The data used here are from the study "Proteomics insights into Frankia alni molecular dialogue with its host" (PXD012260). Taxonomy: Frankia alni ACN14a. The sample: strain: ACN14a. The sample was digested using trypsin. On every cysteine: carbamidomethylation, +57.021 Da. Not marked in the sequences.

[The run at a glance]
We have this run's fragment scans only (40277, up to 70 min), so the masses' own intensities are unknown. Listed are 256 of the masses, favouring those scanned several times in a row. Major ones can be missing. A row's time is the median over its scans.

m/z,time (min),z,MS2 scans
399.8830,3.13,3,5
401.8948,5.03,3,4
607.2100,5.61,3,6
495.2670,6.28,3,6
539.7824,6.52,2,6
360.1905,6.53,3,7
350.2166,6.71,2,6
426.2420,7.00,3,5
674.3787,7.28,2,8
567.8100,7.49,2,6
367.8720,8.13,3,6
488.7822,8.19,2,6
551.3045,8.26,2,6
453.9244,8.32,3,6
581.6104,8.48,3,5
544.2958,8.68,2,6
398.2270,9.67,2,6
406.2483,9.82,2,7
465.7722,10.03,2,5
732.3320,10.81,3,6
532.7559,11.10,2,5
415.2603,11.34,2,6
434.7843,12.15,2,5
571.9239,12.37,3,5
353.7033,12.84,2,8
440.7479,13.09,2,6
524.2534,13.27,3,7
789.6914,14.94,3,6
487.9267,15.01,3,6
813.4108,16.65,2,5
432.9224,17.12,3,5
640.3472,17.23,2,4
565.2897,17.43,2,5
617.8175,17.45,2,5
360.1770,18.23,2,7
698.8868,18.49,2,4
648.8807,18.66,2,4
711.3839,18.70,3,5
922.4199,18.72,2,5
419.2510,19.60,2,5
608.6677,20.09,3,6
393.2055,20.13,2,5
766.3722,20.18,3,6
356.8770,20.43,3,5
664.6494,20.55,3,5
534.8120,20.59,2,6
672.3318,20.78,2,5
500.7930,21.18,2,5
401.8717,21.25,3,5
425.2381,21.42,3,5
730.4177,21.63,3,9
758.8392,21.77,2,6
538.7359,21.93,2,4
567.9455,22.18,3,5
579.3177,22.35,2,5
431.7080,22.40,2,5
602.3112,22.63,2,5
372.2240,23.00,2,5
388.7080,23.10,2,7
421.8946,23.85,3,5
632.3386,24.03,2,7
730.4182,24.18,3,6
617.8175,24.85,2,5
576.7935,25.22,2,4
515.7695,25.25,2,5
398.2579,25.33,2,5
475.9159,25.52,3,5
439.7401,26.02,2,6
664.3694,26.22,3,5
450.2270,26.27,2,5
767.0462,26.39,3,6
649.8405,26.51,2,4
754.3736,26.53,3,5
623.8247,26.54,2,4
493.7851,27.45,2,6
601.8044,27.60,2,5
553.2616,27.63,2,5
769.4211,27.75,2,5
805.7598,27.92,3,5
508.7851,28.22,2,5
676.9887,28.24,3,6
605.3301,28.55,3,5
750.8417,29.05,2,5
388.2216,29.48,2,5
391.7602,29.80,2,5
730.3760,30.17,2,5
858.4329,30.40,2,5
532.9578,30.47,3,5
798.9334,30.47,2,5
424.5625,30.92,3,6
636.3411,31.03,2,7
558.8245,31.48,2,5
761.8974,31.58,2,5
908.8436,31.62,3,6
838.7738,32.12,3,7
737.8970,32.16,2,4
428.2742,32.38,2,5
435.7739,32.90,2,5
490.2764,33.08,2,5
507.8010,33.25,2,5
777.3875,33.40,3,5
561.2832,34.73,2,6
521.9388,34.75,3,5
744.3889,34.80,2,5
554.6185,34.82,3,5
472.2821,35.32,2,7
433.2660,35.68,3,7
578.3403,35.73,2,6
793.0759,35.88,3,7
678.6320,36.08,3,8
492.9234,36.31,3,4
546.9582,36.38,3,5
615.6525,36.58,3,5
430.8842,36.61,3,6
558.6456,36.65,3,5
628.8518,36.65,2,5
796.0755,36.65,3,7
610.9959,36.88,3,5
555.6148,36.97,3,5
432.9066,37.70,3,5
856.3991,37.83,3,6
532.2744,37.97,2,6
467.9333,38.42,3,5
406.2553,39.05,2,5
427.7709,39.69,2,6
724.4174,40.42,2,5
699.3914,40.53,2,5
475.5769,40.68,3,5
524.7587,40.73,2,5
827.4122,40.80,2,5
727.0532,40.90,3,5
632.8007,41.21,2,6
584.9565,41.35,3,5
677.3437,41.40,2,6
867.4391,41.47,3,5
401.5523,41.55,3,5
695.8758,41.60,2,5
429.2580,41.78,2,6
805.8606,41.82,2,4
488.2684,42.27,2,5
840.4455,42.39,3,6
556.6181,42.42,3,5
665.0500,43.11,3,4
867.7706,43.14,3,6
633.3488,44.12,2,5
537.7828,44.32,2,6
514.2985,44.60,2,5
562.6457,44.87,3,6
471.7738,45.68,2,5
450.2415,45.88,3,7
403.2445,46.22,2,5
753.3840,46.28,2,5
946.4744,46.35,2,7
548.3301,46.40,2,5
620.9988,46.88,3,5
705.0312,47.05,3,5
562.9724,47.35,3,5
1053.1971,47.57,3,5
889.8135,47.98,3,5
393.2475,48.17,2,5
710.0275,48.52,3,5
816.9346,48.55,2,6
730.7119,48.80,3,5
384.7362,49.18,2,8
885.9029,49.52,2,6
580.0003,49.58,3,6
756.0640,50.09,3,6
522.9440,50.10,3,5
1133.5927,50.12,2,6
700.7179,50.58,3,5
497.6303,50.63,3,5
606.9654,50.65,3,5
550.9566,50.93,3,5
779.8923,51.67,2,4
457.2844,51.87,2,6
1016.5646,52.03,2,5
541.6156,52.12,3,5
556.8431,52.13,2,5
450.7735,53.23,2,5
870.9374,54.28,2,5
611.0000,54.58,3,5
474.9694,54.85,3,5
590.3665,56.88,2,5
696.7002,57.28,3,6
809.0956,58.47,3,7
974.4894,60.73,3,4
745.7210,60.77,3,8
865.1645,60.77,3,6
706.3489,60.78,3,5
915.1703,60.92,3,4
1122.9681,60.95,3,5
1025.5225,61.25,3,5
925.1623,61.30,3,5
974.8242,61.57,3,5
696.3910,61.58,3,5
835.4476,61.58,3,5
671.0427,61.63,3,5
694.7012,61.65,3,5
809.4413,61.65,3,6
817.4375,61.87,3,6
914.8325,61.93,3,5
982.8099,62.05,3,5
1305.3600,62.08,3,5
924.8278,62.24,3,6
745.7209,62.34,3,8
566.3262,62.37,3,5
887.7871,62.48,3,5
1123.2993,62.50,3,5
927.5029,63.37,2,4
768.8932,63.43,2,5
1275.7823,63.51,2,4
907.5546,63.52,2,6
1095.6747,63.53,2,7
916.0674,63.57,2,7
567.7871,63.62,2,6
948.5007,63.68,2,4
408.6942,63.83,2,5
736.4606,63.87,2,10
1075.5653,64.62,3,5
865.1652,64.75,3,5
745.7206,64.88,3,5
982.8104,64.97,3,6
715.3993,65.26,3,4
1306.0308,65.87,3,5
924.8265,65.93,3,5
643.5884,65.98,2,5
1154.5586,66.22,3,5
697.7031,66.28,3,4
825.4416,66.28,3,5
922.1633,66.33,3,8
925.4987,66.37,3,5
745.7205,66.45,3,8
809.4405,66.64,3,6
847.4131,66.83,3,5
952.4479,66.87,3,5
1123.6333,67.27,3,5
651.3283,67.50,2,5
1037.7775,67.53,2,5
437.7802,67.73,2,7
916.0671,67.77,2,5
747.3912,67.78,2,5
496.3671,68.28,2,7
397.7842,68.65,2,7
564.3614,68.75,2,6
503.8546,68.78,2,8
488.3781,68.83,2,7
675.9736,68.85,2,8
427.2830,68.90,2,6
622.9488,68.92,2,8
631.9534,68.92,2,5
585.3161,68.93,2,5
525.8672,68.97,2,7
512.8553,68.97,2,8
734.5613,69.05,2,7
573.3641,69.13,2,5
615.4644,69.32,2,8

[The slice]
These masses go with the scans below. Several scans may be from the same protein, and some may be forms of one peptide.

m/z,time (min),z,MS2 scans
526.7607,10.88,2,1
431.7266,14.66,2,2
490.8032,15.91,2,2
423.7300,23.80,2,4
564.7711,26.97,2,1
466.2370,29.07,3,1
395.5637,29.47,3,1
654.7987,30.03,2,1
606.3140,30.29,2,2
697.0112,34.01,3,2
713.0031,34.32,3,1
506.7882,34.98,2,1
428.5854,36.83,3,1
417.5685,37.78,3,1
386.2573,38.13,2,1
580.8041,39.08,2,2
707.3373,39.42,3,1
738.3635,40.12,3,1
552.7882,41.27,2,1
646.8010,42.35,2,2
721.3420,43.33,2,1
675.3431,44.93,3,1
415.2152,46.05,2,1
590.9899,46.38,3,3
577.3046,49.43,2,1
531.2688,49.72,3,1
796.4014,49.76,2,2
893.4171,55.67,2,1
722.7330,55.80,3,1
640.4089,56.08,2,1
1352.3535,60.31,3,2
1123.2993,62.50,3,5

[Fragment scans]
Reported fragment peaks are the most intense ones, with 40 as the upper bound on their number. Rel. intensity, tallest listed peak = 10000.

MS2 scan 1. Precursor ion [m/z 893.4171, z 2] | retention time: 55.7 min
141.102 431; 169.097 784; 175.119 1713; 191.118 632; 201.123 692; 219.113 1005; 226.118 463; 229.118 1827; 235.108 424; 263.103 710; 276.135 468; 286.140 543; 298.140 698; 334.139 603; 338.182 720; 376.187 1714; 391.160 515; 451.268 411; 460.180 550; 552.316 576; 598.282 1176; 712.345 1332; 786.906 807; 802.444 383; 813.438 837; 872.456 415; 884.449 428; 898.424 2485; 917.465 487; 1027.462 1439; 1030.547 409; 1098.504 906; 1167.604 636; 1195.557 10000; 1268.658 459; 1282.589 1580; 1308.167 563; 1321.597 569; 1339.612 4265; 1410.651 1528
Annotated peaks: y1 175.12 | y2 338.18 | y3 451.27 | y4 552.32 | y5 712.35 | y6 898.42 | y7 1027.46 | y8 1098.50 | y9 1195.56 | y9++ 598.28 | y10 1282.59 | y11 1339.61 | y12 1410.65 | b2 229.12 | b3 376.19 | y11-H2O 1321.60 | a2 201.12 | int(PA-CO) 141.10 | int(PA) 169.10 | int(FA-CO) 191.12 | int(FA) 219.11 | int(DF-CO) 235.11 | int(DF) 263.10 | int(FAG) 276.14 | int(PAE) 298.14 | int(DFA) 334.14 | int(DFAG) 391.16
Putative IDs:
1. LDFAGSPAEWCTLYR: 0.99

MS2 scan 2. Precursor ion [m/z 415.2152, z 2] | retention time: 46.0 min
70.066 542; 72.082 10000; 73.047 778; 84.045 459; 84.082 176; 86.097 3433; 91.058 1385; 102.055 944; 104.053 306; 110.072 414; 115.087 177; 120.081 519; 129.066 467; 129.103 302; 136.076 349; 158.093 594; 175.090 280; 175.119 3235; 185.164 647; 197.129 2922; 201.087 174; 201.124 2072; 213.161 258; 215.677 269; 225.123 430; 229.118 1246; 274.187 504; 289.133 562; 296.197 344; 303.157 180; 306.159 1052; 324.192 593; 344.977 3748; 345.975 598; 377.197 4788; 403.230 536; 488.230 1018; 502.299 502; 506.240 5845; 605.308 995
Annotated peaks: y1 175.12 | y2 306.16 | y3 377.20 | y4 506.24 | y5 605.31 | y5++ 303.16 | b2 225.12 | b3 324.19 | y1-NH3 158.09 | y2-NH3 289.13 | y4-H2O 488.23 | a1 84.05 | a2 197.13 | a3 296.20 | int(IV-CO) 185.16 | int(EA) 201.09 | int(VE-CO) 201.12 | int(IV) 213.16 | int(VE) 229.12 | imm. V 72.08 | imm. L/I 86.10 | imm. E 102.06 | imm. M 104.05
Putative IDs:
1. [-17.0265]-QIVEAMR: 0.99

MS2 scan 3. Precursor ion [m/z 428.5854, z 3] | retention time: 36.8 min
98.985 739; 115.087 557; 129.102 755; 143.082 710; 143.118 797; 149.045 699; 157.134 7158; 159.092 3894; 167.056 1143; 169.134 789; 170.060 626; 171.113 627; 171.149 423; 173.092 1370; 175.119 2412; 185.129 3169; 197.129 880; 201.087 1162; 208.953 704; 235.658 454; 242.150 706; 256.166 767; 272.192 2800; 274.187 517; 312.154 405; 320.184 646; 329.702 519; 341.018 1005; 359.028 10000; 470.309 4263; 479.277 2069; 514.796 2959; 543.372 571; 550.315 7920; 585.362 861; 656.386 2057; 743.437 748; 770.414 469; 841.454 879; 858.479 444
Annotated peaks: y1 175.12 | y2 274.19 | y4 543.37 | y4++ 272.19 | y5++ 329.70 | y7 858.48 | y8++ 479.28 | y9++ 514.80 | y10++ 550.32 | b2 185.13 | b3 256.17 | y6-NH3 770.41 | y7-NH3 841.45 | a2 157.13 | int(AA-CO) 115.09 | int(AA) 143.08 | int(AV-CO) 143.12 | int(AV) 171.11 | int(AE-CO) 173.09 | int(AE) 201.09 | int(AAV) 242.15
Putative IDs:
1. ALAAVAEDIRVR: 0.99

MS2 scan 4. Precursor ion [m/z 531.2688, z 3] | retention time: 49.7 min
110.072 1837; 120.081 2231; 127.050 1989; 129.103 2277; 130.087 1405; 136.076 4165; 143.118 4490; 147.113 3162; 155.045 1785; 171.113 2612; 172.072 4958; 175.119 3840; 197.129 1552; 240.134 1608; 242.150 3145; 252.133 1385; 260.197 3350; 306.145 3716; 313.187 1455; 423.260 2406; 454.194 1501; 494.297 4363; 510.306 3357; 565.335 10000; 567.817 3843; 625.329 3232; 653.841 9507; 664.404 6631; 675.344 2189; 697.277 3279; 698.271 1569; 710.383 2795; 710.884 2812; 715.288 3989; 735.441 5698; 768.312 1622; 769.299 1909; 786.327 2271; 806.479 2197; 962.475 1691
Annotated peaks: y1 147.11 | y2 260.20 | y3 423.26 | y4 494.30 | y5 565.34 | y6 664.40 | y7 735.44 | y8 806.48 | b2 242.15 | b6 715.29 | b7 786.33 | y1-H2O 129.10 | y1-NH3 130.09 | b4-NH3 454.19 | b6-H2O 697.28 | b7-H2O 768.31 | b7-NH3 769.30 | int(AV-CO) 143.12 | int(AV) 171.11 | int(AAY) 306.15 | int(AAAV) 313.19 | imm. Y 136.08
Putative IDs:
1. QLNDEDAAAVAAYIK: 0.99

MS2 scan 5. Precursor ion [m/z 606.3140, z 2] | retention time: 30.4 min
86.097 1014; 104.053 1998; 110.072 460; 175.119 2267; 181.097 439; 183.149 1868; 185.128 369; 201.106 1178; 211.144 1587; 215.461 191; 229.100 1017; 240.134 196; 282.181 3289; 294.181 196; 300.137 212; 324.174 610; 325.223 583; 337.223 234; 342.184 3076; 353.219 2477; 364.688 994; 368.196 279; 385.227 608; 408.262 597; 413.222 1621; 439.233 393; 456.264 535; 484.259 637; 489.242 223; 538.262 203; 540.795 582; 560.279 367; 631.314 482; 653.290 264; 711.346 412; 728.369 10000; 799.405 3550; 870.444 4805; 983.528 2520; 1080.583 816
Annotated peaks: y1 175.12 | y4 489.24 | y5 560.28 | y6 631.31 | y7 728.37 | y7++ 364.69 | y8 799.41 | y9 870.44 | y10 983.53 | y11 1080.58 | y11++ 540.80 | b2 229.10 | b3 342.18 | b4 413.22 | b5 484.26 | y7-NH3 711.35 | b3-H2O 324.17 | a2 201.11 | a4 385.23 | a5 456.26 | int(PL-CO) 183.15 | int(LA) 185.13 | int(PL) 211.14 | int(AAP) 240.13 | int(PLA) 282.18 | int(PLAA) 353.22 | int(PAAQ) 368.20 | int(PAAQA) 439.23 | imm. L/I 86.10 | imm. M 104.05
Putative IDs:
1. MPLAAPAAQADR: 0.99

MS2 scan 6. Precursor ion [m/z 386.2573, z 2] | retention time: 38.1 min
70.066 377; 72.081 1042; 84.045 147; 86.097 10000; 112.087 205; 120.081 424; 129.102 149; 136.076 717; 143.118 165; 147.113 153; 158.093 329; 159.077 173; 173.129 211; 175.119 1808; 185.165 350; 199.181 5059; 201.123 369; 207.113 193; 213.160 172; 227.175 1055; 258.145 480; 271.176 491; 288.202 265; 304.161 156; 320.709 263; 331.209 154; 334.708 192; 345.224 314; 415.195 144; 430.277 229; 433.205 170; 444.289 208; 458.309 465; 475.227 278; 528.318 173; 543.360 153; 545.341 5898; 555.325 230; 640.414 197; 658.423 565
Annotated peaks: y1 175.12 | y2 288.20 | y4 458.31 | y5 545.34 | y6 658.42 | b2 227.18 | y1-NH3 158.09 | y2-NH3 271.18 | y5-NH3 528.32 | y6-H2O 640.41 | y6-H2O++ 320.71 | a2 199.18 | int(SA) 159.08 | int(LS-CO) 173.13 | int(VL-CO) 185.17 | int(LS) 201.12 | int(VL) 213.16 | int(SAV) 258.15 | imm. V 72.08 | imm. L/I 86.10 | imm. R-NH3 112.09
Putative IDs:
1. LLSAVLR: 0.90

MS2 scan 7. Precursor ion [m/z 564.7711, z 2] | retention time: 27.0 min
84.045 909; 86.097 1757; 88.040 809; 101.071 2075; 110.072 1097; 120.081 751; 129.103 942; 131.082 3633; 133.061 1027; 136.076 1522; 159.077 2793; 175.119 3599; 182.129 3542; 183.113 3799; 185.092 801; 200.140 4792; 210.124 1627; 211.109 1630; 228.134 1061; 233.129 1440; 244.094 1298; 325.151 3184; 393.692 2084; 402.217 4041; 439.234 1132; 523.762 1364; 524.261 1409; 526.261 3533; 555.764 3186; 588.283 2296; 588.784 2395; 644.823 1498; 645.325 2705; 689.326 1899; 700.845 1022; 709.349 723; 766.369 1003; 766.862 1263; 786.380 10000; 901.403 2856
Annotated peaks: y1 175.12 | y3 439.23 | y4 526.26 | y5 689.33 | y6 786.38 | y6++ 393.69 | y7 901.40 | b2 228.13 | b2-H2O 210.12 | b2-NH3 211.11 | b3-H2O 325.15 | a1 101.07 | a2 200.14 | p-H2O++ 555.76 | imm. Q-NH3 84.05 | imm. D 88.04 | imm. Y 136.08
Putative IDs:
1. QVDPYSTYR: 0.99

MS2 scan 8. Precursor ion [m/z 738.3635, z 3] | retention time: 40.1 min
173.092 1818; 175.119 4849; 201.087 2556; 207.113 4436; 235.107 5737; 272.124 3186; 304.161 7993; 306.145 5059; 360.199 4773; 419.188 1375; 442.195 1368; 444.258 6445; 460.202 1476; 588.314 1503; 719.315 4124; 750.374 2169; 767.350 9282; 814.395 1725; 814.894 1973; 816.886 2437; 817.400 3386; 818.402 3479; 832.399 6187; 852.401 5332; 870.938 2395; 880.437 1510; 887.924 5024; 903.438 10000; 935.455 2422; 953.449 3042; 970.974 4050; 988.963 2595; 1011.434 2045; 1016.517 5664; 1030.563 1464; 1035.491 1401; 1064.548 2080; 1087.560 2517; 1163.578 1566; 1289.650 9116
Annotated peaks: -
Putative IDs: not identified

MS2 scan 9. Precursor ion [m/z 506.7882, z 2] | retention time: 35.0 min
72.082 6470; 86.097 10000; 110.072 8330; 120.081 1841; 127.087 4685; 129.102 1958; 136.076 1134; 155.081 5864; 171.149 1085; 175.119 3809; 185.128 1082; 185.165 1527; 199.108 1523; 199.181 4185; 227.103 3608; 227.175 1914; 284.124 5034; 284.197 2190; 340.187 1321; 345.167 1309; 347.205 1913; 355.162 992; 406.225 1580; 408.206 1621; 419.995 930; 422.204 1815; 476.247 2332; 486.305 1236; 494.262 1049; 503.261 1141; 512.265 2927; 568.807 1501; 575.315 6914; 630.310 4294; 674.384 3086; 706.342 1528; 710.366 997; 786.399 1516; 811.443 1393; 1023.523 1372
Annotated peaks: y6 630.31 | y8 786.40 | b2 227.18 | b3 284.20 | y1-H2O 129.10 | a2 199.18 | int(PAAD) 355.16 | imm. V 72.08 | imm. L/I 86.10
Putative IDs:
1. LLGVPAADEK: 0.90

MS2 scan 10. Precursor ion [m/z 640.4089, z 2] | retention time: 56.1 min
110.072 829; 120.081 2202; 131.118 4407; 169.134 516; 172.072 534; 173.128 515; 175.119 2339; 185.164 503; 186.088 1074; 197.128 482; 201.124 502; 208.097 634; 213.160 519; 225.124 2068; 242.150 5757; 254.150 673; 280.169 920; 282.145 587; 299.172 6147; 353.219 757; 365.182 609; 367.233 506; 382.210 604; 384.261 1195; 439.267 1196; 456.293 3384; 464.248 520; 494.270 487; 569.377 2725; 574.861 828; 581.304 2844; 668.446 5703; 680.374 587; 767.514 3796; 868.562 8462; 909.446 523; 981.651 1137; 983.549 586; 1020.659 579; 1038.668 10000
Annotated peaks: y1 175.12 | y4 456.29 | y5 569.38 | y6 668.45 | y7 767.51 | y7++ 384.26 | y8 868.56 | y9 981.65 | y10 1038.67 | b2 242.15 | b3 299.17 | y4-NH3 439.27 | y10-H2O 1020.66 | y11-H2O++ 574.86 | b2-NH3 225.12 | b3-NH3 282.15 | int(TV-CO) 173.13 | int(VL-CO) 185.16 | int(QG) 186.09 | int(TV) 201.12 | int(VL) 213.16
Putative IDs:
1. LQGLTVVLPLAR: 0.99

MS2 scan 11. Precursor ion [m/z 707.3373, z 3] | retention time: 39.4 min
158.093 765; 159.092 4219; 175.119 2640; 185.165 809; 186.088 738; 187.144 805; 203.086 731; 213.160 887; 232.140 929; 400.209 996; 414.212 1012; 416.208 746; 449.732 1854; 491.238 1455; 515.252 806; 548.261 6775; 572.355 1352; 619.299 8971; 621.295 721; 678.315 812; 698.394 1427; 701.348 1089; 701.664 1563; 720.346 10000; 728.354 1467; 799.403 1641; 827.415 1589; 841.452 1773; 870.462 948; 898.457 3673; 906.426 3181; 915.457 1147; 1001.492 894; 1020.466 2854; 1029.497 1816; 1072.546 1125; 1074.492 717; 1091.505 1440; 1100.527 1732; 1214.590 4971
Annotated peaks: y1 175.12 | y2 232.14 | y5 491.24 | y6 548.26 | y7 619.30 | y8 720.35 | y9 906.43 | y10 1020.47 | y11 1091.51 | b3 416.21 | b7 728.35 | b8 827.42 | b8++ 414.21 | b9 898.46 | b9++ 449.73 | b10 1029.50 | b10++ 515.25 | b11 1100.53 | y1-NH3 158.09 | a9 870.46 | a11 1072.55 | p-NH3+++ 701.66 | int(AN) 186.09 | int(AM) 203.09 | imm. W 159.09
Putative IDs:
1. VCRPGGTVAMANWTAGGAMGR: 0.99

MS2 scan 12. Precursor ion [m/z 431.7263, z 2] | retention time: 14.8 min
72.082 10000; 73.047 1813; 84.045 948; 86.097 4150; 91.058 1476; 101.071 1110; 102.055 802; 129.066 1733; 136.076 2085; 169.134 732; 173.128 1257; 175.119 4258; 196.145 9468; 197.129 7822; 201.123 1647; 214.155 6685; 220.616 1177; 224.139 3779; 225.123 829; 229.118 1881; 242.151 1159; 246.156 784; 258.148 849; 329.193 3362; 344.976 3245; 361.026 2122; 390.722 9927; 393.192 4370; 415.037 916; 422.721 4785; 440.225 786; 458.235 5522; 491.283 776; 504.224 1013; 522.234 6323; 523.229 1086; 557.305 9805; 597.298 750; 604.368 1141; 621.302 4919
Annotated peaks: y1 175.12 | y3 393.19 | y4 522.23 | y5 621.30 | b2 242.15 | y3-CH4SO 329.19 | y4-CH4SO 458.24 | y4-H2O 504.22 | y5-CH4SO 557.31 | b2-H2O 224.14 | b2-NH3 225.12 | a1 101.07 | a2 214.16 | p-H2O++ 422.72 | int(VE-CO) 201.12 | int(VE) 229.12 | imm. V 72.08 | imm. E-H2O 84.05 | imm. L/I 86.10 | imm. E 102.06
Putative IDs:
1. QIVEAM[+15.9949]R: 0.99

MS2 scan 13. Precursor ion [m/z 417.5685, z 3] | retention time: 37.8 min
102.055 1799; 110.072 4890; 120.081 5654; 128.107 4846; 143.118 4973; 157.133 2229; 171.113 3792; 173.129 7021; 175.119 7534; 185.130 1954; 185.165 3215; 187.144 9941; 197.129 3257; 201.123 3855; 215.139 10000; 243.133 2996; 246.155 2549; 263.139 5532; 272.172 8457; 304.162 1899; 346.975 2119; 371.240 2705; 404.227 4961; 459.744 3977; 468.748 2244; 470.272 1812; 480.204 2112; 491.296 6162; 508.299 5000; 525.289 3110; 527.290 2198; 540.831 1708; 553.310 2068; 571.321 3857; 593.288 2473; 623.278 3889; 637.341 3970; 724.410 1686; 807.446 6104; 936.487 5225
Annotated peaks: y1 175.12 | y2 272.17 | y3 371.24 | y4 508.30 | y5 637.34 | y7 807.45 | y7++ 404.23 | y8 936.49 | y8++ 468.75 | y9++ 525.29 | b2 201.12 | y8-H2O++ 459.74 | a2 173.13 | int(GL-CO) 143.12 | int(GL) 171.11 | int(TL-CO) 187.14 | int(VP) 197.13 | int(TL) 215.14 | int(LE) 243.13 | imm. E 102.06 | imm. H 110.07
Putative IDs:
1. VTLEGLEHVPR picked at isotope +1: 0.99

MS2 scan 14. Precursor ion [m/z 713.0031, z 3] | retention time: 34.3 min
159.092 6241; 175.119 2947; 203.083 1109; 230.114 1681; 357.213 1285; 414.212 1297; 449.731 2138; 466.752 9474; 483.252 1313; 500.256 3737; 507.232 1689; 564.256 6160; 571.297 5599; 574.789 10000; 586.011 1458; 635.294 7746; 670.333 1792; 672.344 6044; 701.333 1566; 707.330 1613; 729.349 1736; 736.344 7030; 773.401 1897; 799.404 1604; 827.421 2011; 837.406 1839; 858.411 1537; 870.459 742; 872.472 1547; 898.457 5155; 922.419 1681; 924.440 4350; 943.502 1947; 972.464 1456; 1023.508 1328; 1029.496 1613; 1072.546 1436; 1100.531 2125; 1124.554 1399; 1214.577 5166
Annotated peaks: y1 175.12 | y5 507.23 | y6 564.26 | y7 635.29 | y8 736.34 | y9 922.42 | b8 827.42 | b8++ 414.21 | b9 898.46 | b9++ 449.73 | b10 1029.50 | b11 1100.53 | b12 1214.58 | y6-CH4SO 500.26 | y7-CH4SO 571.30 | y8-CH4SO 672.34 | y10-CH4SO 972.46 | a9 870.46 | a11 1072.55 | int(AM) 203.08 | int(TAG) 230.11 | int(PGGTVA) 483.25 | imm. W 159.09
Putative IDs:
1. VCRPGGTVAMANWTAGGAM[+15.9949]GR picked at isotope +1: 0.99

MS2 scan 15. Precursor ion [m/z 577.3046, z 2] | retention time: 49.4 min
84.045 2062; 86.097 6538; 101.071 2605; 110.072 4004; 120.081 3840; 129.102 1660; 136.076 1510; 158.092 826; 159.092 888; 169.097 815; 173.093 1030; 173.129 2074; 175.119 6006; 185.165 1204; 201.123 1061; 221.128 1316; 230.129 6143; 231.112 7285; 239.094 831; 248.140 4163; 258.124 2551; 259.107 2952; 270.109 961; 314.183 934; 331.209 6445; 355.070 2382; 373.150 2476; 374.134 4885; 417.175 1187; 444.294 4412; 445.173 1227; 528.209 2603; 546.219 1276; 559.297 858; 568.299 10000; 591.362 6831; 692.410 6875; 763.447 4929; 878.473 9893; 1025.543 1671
Annotated peaks: y1 175.12 | y3 331.21 | y4 444.29 | y5 591.36 | y6 692.41 | y7 763.45 | y8 878.47 | y9 1025.54 | y1-NH3 158.09 | y3-NH3 314.18 | b2-H2O 258.12 | b2-NH3 259.11 | b3-H2O 373.15 | b3-NH3 374.13 | b4-NH3 445.17 | b5-NH3 546.22 | a1 101.07 | a2 248.14 | p-H2O++ 568.30 | int(AT) 173.09 | imm. Q-NH3 84.05 | imm. L/I 86.10 | imm. F 120.08
Putative IDs:
1. QFDATFIGVR: 0.99

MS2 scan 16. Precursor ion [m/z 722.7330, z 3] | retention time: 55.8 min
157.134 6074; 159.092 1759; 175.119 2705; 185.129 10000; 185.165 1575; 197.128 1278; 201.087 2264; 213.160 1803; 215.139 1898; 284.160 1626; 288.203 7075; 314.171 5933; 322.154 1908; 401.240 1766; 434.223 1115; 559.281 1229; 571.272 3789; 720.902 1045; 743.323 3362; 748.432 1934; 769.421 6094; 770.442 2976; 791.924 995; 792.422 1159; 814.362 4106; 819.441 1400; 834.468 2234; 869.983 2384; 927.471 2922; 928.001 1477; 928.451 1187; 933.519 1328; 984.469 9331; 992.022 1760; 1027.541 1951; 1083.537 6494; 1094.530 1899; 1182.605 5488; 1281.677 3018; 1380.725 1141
Annotated peaks: y1 175.12 | y3 434.22 | y4 571.27 | y6 743.32 | y7 814.36 | y9 984.47 | y10 1083.54 | y11 1182.61 | y12 1281.68 | y15++ 791.92 | b2 185.13 | b3 314.17 | a2 157.13 | int(LV-CO) 185.17 | int(TL-H2O) 197.13 | int(AE) 201.09 | int(LV) 213.16 | int(TL) 215.14 | int(VSTL) 401.24 | y15++ M+1 792.42
Putative IDs:
1. LAELGVSTLVVVGLAGDHCVR picked at isotope +1: 0.99

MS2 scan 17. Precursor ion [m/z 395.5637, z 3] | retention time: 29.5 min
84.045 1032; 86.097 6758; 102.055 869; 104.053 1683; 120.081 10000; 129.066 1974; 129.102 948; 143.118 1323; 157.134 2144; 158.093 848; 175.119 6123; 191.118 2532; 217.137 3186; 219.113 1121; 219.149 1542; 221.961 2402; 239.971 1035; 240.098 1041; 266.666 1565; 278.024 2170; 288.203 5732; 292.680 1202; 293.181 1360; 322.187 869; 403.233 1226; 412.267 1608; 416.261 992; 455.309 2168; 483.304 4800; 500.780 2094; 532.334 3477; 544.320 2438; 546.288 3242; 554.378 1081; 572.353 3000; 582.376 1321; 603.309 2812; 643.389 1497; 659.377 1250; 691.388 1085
Annotated peaks: y1 175.12 | y2 288.20 | y3 403.23 | y5 603.31 | b4 412.27 | b5 483.30 | b6 582.38 | y1-NH3 158.09 | a5 455.31 | a6 554.38 | imm. E-H2O 84.05 | imm. L/I 86.10 | imm. E 102.06
Putative IDs:
1. RALAAVAEDIR: 0.99

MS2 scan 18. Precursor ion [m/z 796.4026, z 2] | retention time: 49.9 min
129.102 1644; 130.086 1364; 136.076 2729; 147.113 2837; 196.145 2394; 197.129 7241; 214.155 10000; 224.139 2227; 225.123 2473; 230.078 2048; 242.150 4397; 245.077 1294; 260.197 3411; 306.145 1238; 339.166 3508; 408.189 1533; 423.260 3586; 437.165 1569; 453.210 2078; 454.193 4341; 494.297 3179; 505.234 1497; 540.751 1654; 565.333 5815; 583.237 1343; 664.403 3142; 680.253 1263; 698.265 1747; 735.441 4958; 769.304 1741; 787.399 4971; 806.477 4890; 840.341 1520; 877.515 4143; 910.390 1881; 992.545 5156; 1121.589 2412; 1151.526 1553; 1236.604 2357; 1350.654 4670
The same neutral mass as scan 4, in a different charge state and at about the same time. Shared peaks include scan 4's y1, y2, y3, y4, y5, y6, y7 and y8.
Annotated peaks: y1 147.11 | y2 260.20 | y3 423.26 | y4 494.30 | y5 565.33 | y6 664.40 | y7 735.44 | y8 806.48 | y9 877.52 | y10 992.55 | y11 1121.59 | y12 1236.60 | y13 1350.65 | b2 242.15 | y1-H2O 129.10 | y1-NH3 130.09 | b2-H2O 224.14 | b2-NH3 225.12 | b3-NH3 339.17 | b4-H2O 453.21 | b4-NH3 454.19 | b5-NH3 583.24 | b6-NH3 698.27 | b7-NH3 769.30 | b8-NH3 840.34 | b9-H2O 910.39 | b12-H2O 1151.53 | a2 214.16 | p-H2O++ 787.40 | int(ND) 230.08 | int(DE) 245.08 | int(AAY) 306.15 | imm. Y 136.08
Putative IDs:
1. QLNDEDAAAVAAYIK: 0.99

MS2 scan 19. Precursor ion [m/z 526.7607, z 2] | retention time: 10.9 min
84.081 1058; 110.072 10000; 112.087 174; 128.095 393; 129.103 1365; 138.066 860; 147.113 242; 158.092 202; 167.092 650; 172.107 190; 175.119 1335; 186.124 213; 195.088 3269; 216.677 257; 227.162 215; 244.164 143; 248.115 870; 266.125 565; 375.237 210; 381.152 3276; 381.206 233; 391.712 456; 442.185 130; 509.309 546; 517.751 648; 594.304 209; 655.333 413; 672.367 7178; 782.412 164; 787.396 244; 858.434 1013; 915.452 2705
Annotated peaks: y1 175.12 | y3 375.24 | y6 672.37 | y7 787.40 | y8 858.43 | y9 915.45 | b2 195.09 | b3 266.13 | b4 381.15 | y1-NH3 158.09 | b3-H2O 248.12 | a2 167.09 | p-H2O++ 517.75 | imm. H 110.07 | imm. R-NH3 112.09
Putative IDs:
1. HGADPAETVR: 0.99

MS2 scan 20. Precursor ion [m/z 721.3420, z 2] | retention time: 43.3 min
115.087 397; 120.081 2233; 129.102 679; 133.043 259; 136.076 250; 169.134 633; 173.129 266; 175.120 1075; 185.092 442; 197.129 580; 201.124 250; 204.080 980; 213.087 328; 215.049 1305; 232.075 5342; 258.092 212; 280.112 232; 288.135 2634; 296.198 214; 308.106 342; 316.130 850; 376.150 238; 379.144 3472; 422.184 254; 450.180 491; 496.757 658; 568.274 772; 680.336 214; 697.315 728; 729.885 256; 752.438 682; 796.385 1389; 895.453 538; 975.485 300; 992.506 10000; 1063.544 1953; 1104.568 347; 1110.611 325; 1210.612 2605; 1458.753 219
Annotated peaks: y1 175.12 | y4 568.27 | y5 697.32 | y6 796.39 | y7 895.45 | y8 992.51 | y8++ 496.76 | y9 1063.54 | y10 1210.61 | b2 232.08 | b3 379.14 | b4 450.18 | y8-NH3 975.49 | a2 204.08 | a4 422.18 | int(PV-CO) 169.13 | int(PV) 197.13 | int(CF-CO) 280.11 | int(PVV) 296.20 | int(CF) 308.11 | imm. F 120.08 | imm. C(cam) 133.04 | imm. Y 136.08
Putative IDs:
1. ACFAPVVETYER: 0.99

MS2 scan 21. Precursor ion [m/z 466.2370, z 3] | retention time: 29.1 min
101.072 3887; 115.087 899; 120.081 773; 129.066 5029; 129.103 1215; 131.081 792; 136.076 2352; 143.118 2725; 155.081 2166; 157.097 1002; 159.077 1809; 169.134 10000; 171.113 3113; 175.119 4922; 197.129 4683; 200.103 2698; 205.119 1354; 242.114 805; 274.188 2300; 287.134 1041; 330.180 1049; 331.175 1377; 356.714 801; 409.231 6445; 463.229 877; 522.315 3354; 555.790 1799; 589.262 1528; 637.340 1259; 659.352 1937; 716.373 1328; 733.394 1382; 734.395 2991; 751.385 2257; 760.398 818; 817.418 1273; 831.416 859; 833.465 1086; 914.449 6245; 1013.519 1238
Annotated peaks: y1 175.12 | y3 409.23 | y3++ 205.12 | y4 522.32 | y5 637.34 | y6 751.39 | y7 914.45 | y8 1013.52 | y9++ 555.79 | b2 129.07 | b3 200.10 | b4 287.13 | a2 101.07 | int(AS-CO) 131.08 | int(AS) 159.08 | int(PV-CO) 169.13 | int(PV) 197.13 | int(DLPH) 463.23 | int(PVYND) 589.26 | imm. Y 136.08
Putative IDs:
1. GAASPVYNDLPHR: 0.99

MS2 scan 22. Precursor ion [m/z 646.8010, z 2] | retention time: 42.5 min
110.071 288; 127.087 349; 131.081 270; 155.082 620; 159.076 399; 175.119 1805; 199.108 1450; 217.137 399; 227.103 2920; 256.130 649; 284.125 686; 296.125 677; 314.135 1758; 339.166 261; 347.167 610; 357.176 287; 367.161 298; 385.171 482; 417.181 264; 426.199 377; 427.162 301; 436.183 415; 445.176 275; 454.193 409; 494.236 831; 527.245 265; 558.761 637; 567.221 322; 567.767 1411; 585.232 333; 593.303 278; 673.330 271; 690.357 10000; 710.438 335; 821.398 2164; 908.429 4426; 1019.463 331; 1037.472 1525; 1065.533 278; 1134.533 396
Annotated peaks: y1 175.12 | y3 347.17 | y4 494.24 | y5 593.30 | y6 690.36 | y7 821.40 | y8 908.43 | y9 1037.47 | y10 1134.53 | y10++ 567.77 | b2 159.08 | b3 256.13 | b4 385.17 | y6-NH3 673.33 | y9-H2O 1019.46 | y10-H2O++ 558.76 | b4-H2O 367.16 | b5-H2O 454.19 | b6-H2O 585.23 | a2 131.08 | a4 357.18 | int(GP-CO) 127.09 | int(GP) 155.08 | int(PE-CO) 199.11 | int(PE) 227.10 | int(GPE) 284.13 | int(PES-H2O) 296.13 | int(PES) 314.14 | int(PESM) 445.18
Putative IDs:
1. TGPESMPVFGDR: 0.99

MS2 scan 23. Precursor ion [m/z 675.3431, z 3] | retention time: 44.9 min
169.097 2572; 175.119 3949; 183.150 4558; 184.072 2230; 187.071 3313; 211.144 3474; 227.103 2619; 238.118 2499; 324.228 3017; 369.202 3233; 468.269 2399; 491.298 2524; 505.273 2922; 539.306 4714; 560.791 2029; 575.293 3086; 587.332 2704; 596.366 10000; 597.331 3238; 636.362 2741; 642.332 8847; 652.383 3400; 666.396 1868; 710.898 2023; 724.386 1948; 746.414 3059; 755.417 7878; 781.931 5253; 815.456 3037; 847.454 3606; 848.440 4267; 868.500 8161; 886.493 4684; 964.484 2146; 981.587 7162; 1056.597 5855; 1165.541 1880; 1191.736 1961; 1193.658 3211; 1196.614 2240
Annotated peaks: y1 175.12 | y3 369.20 | y4 468.27 | y5 539.31 | y7 815.46 | y8 886.49 | y10 1056.60 | y11 1193.66 | y11++ 597.33 | y13++ 710.90 | y14++ 746.41 | y15++ 781.93 | y16++ 847.45 | b3-H2O 184.07
Putative IDs:
1. GSGEMAAVQHGIAYLAVHGR: 0.99

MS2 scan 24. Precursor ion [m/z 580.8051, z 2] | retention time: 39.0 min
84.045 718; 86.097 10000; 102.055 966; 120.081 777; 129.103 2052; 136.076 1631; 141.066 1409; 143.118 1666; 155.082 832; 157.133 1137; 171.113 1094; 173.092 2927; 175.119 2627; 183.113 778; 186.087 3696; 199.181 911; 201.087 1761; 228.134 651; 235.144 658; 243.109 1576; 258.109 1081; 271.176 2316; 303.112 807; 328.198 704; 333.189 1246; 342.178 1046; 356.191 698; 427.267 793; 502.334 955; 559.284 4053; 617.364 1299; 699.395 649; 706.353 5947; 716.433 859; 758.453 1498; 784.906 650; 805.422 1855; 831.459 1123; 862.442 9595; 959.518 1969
Annotated peaks: y1 175.12 | y3 333.19 | y5 559.28 | y6 706.35 | y7 805.42 | y8 862.44 | b3 186.09 | b5 356.19 | a5 328.20 | int(IG-CO) 143.12 | int(IG) 171.11 | imm. E-H2O 84.05 | imm. L/I 86.10 | imm. E 102.06 | imm. F 120.08
Putative IDs:
1. GGAIGVFPEGTR: 0.99

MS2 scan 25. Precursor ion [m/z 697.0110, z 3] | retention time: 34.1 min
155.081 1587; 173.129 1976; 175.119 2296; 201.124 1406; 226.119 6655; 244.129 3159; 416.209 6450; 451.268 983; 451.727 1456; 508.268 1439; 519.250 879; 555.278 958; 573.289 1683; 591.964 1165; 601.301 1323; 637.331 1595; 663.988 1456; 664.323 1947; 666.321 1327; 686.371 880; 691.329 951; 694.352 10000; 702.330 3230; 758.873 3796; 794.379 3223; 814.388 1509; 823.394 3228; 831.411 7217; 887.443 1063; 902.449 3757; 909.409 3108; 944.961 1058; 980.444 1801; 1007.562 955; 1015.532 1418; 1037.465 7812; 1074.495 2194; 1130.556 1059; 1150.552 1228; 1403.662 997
Annotated peaks: y1 175.12 | y3 451.27 | y5 637.33 | y6 694.35 | y7 831.41 | y7++ 416.21 | y8 902.45 | y8++ 451.73 | y9 1015.53 | y9++ 508.27 | y10 1130.56 | y11++ 601.30 | y13 1403.66 | y13++ 702.33 | y14++ 758.87 | y15++ 823.39 | y16++ 887.44 | y16+++ 591.96 | y17++ 944.96 | y18+++ 663.99 | b2 201.12 | b5 573.29 | b6 686.37 | b10 1074.50 | y7-NH3 814.39 | b5-H2O 555.28 | a2 173.13 | y18+++ M+1 664.32
Putative IDs:
1. VTDKELSDADLAHGGELYR: 0.99
Further peaks fit a co-eluting peptide: ATALGADGAFESGAR, 2+, precursor 697.34. Ions: b3 244.13 | y5 519.25 | y6 666.32 | y8 794.38 | y9 909.41 | y10 980.44 | y11 1037.47 | y12 1150.55

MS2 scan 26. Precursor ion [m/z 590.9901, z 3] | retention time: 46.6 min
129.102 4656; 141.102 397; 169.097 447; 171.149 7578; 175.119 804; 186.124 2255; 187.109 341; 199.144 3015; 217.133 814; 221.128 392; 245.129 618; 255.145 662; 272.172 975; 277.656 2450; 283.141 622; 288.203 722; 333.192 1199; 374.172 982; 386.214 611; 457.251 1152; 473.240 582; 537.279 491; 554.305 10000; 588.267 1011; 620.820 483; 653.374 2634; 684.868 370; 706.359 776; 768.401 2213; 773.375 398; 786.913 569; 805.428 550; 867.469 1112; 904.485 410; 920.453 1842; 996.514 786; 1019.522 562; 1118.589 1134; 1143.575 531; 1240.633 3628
Annotated peaks: y1 175.12 | y2 272.17 | y3 386.21 | y4 457.25 | y5 554.31 | y5++ 277.66 | y6 653.37 | y7 768.40 | y8 867.47 | y9 996.51 | y10 1143.58 | y11 1240.63 | y11++ 620.82 | y12++ 684.87 | y14++ 786.91 | b2 199.14 | b8 904.49 | b10 1118.59 | y2-NH3 255.15 | y5-NH3 537.28 | a2 171.15 | int(PA-CO) 141.10 | int(PA) 169.10 | int(GK) 186.12 | int(PF-CO) 217.13 | int(PF) 245.13 | int(PAN) 283.14 | int(FGK) 333.19 | int(PFE) 374.17 | int(PFEV) 473.24 | int(PFEVD) 588.27
Putative IDs:
1. VVFGKPFEVDVPANPR: 0.99

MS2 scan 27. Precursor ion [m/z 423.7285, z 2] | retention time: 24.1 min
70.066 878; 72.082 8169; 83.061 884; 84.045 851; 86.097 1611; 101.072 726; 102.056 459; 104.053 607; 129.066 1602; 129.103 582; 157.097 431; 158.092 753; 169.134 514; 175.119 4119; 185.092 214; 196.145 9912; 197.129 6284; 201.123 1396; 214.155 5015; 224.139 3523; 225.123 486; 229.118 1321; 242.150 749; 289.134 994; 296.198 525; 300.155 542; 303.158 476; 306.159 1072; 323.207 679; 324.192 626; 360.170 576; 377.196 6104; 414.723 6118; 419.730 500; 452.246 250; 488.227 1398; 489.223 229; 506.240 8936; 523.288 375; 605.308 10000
Against scan 12, the neutral mass is about 16.00 Da lighter. Recurring here: scan 12's b2 and y1. Shifted by that mass: scan 12's y3 to 377.20, y4 to 506.24, y5 to 605.31.
Annotated peaks: y1 175.12 | y2 306.16 | y3 377.20 | y4 506.24 | y5 605.31 | y5++ 303.16 | b2 242.15 | y1-NH3 158.09 | y2-NH3 289.13 | y3-NH3 360.17 | y4-H2O 488.23 | b2-H2O 224.14 | b2-NH3 225.12 | b3-H2O 323.21 | b3-NH3 324.19 | b4-H2O 452.25 | b5-H2O 523.29 | a1 101.07 | a2 214.16 | p-H2O++ 414.72 | int(VE-CO) 201.12 | int(VE) 229.12 | int(VEA) 300.16 | imm. V 72.08 | imm. E-H2O 84.05 | imm. L/I 86.10 | imm. E 102.06 | imm. M 104.05
Putative IDs:
1. QIVEAMR: 0.99

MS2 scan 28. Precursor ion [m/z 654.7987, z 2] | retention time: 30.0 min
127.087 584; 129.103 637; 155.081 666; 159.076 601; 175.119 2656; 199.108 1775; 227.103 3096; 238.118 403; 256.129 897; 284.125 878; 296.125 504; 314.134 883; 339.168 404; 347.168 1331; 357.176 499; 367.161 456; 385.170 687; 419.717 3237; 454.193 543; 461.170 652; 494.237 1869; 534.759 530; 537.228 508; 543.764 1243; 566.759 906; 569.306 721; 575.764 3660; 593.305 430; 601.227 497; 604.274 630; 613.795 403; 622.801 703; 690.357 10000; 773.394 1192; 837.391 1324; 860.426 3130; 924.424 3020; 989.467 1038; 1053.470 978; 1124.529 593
Against scan 22, this peptide measures about 16.00 Da heavier. The peaks in common include that scan's b2, b3, b4, y1, y3, y4, y5 and y6. Moved by the same mass, divided by the ion's charge: that scan's y7 to 837.39, y8 to 924.42, y9 to 1053.47, y10++ to 575.76.
Annotated peaks: y1 175.12 | y3 347.17 | y4 494.24 | y5 593.31 | y6 690.36 | y7 837.39 | y8 924.42 | y9 1053.47 | y10++ 575.76 | y11++ 604.27 | b2 159.08 | b3 256.13 | b4 385.17 | y7-CH4SO 773.39 | y8-CH4SO 860.43 | y9-CH4SO 989.47 | y10-CH4SO++ 543.76 | y10-H2O++ 566.76 | b3-H2O 238.12 | b4-H2O 367.16 | b5-H2O 454.19 | b6-H2O 601.23 | a4 357.18 | p-CH4SO++ 622.80 | int(GP-CO) 127.09 | int(GP) 155.08 | int(PE-CO) 199.11 | int(PE) 227.10 | int(GPE) 284.13 | int(PES-H2O) 296.13 | int(PES) 314.13 | int(PESM[+15.9949]) 461.17
Putative IDs:
1. TGPESM[+15.9949]PVFGDR: 0.99

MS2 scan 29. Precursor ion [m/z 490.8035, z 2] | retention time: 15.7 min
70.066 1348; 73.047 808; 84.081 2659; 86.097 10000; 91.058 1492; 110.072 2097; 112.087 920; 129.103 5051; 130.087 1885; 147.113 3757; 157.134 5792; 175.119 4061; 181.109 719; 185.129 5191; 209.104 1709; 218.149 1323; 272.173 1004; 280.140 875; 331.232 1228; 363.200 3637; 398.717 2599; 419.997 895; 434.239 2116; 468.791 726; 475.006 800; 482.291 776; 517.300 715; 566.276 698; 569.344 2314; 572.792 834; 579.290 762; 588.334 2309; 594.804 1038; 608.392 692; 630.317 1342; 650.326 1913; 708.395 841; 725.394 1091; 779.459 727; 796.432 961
Annotated peaks: y1 175.12 | y5 569.34 | b2 185.13 | b6 608.39 | y7-NH3 779.46 | a2 157.13 | p-NH3++ 482.29 | imm. P 70.07 | imm. L/I 86.10 | imm. R-NH3 112.09
Putative IDs:
1. ALARPVPTR: 0.98
Further peaks fit a co-eluting peptide: IAAHAADLAK, 2+, precursor 490.78. Ions: y1 147.11 | y2 218.15 | y3 331.23 | y5 517.30 | y6 588.33 | b7 650.33 | y7 725.39 | y8 796.43

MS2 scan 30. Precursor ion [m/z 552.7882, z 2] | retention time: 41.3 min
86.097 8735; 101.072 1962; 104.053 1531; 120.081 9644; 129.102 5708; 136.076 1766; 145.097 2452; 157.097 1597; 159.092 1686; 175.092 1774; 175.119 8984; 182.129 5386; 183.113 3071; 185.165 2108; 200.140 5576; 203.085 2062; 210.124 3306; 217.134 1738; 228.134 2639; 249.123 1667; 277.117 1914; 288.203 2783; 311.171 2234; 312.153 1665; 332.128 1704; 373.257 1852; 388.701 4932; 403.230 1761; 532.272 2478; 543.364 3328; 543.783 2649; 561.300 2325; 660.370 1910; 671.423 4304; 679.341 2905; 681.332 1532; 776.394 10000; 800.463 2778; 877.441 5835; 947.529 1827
Annotated peaks: y1 175.12 | y2 288.20 | y3 403.23 | y5 561.30 | y6 660.37 | b2 203.09 | b3 332.13 | a2 175.09 | p-H2O++ 543.78 | imm. L/I 86.10 | imm. M 104.05
Putative IDs:
1. MAELVSADLR: 0.60
2. MAELVASDLR: 0.30
The fragments do not clearly separate these candidates.
Further peaks fit a co-eluting peptide: QVTPFEIDR, 2+, precursor 552.79. Ions: b2 228.13 | y4 532.27 | y5 679.34 | y6 776.39 | y7 877.44

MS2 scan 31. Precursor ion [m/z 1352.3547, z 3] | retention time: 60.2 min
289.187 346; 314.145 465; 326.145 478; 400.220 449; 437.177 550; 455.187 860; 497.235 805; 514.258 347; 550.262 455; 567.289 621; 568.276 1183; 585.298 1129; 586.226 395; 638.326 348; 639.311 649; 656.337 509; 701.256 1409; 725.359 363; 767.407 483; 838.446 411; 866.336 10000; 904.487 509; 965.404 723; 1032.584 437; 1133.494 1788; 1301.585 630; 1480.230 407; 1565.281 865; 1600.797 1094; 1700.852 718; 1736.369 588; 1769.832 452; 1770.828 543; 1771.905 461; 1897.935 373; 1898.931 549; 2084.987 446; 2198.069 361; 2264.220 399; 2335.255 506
Annotated peaks: -
Putative IDs: not identified

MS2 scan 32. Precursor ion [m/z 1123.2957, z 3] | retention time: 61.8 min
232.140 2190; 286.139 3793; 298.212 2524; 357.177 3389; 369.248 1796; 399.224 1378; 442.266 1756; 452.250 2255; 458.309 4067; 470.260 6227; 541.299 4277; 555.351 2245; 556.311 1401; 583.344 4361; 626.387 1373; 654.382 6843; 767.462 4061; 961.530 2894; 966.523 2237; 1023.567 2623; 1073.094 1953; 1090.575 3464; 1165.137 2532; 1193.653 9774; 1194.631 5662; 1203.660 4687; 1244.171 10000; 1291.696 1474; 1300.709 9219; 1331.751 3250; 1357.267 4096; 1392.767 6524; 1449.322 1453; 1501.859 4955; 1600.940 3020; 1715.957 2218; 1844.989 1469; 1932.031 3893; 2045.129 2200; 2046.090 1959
Annotated peaks: -
Putative IDs: unassigned
Some peaks fit a peptide that may have been co-isolated: AILGDIAILTGGQVISEDVGLKLESTSLDLLGR, 3+, precursor 1122.97. Ions: y2 232.14 | b3 298.21 | y4 458.31 | b5 470.26 | b6 583.34 | b7 654.38 | b8 767.46 | y9 961.53 | y10 1090.58 | y11 1203.66 | y12 1331.75 | y14 1501.86 | y16 1715.96 | y17 1844.99 | y18 1932.03

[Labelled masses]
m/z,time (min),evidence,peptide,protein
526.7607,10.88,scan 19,HGADPAETVR,GntR-family transcriptional regulator (Q0RJY4)
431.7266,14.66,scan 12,QIVEAM[+15.9949]R,qcrC
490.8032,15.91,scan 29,ALARPVPTR,Cytochrome P450 (Q0RI24)
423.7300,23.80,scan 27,QIVEAMR,qcrC
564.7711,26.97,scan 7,QVDPYSTYR,Cytochrome P450 (Q0RI24)
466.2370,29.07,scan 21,GAASPVYNDLPHR,Transferase (Partial match) (Q0RNI5)
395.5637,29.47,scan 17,RALAAVAEDIR,Transferase (Partial match) (Q0RNI5)
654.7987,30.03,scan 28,TGPESM[+15.9949]PVFGDR,qcrC
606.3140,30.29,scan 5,MPLAAPAAQADR,qcrC
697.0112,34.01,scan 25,VTDKELSDADLAHGGELYR,qcrC
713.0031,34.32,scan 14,VCRPGGTVAMANWTAGGAM[+15.9949]GR picked at isotope +1,Methyltransferase type 11 domain-containing protein (Q0RED1)
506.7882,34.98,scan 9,LLGVPAADEK,Cytochrome P450 (Q0RI24)
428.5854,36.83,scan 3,ALAAVAEDIRVR,Transferase (Partial match) (Q0RNI5)
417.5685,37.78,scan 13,VTLEGLEHVPR picked at isotope +1,Transferase (Partial match) (Q0RNI5)
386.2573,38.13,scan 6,LLSAVLR,-
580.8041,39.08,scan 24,GGAIGVFPEGTR,Transferase (Partial match) (Q0RNI5)
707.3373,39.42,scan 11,VCRPGGTVAMANWTAGGAMGR,Methyltransferase type 11 domain-containing protein (Q0RED1)
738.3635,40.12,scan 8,unknown,-
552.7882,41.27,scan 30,MAELVSADLR (uncertain),"GntR-family transcriptional regulator (Q0RJY4), if the peptide is right"
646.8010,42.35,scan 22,TGPESMPVFGDR,qcrC
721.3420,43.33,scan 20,ACFAPVVETYER,Methyltransferase type 11 domain-containing protein (Q0RED1)
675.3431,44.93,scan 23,GSGEMAAVQHGIAYLAVHGR,Transferase (Partial match) (Q0RNI5)
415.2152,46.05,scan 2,[-17.0265]-QIVEAMR,qcrC
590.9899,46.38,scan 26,VVFGKPFEVDVPANPR,Transferase (Partial match) (Q0RNI5)
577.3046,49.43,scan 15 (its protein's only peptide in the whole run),QFDATFIGVR,Secreted protein putative Thioredoxin-like domain (Q0RQJ2) (rests on one peptide)
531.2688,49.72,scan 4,QLNDEDAAAVAAYIK,qcrC
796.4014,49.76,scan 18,QLNDEDAAAVAAYIK,qcrC
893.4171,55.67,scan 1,LDFAGSPAEWCTLYR,Methyltransferase type 11 domain-containing protein (Q0RED1)
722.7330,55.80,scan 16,LAELGVSTLVVVGLAGDHCVR picked at isotope +1,pncA
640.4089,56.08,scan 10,LQGLTVVLPLAR,pncA
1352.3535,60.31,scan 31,unknown,-
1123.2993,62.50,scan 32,unknown,-

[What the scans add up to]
- Scans 1, 11, 14 and 20: 3 peptides of Methyltransferase type 11 domain-containing protein (FRAAL5546, Q0RED1). These scans cover residues 112-132 and 180-206 of its 252 residues.
- Scans 2, 4, 5, 12, 18, 22, 25, 27 and 28: 5 peptides of Cytochrome bc1 complex cytochrome c subunit (qcrC, Q0RFJ2). These scans cover residues 138-149, 178-196 and 228-261 of its 307 residues.
- Scans 3, 13, 17, 21, 23, 24 and 26: 7 peptides of Transferase (Partial match) (FRAAL2254, Q0RNI5). These scans cover residues 53-65, 82-92, 164-195, 225-240 and 243-255 of its 272 residues.
- Scans 7, 9 and 29: 3 peptides of Cytochrome P450 (FRAAL4206, Q0RI24). These scans cover residues 26-34, 147-155 and 160-169 of its 417 residues.
- Scans 10 and 16: 2 peptides of nicotinamidase (pncA, Q0RNW4). These scans cover residues 117-137 and 145-156 of its 182 residues.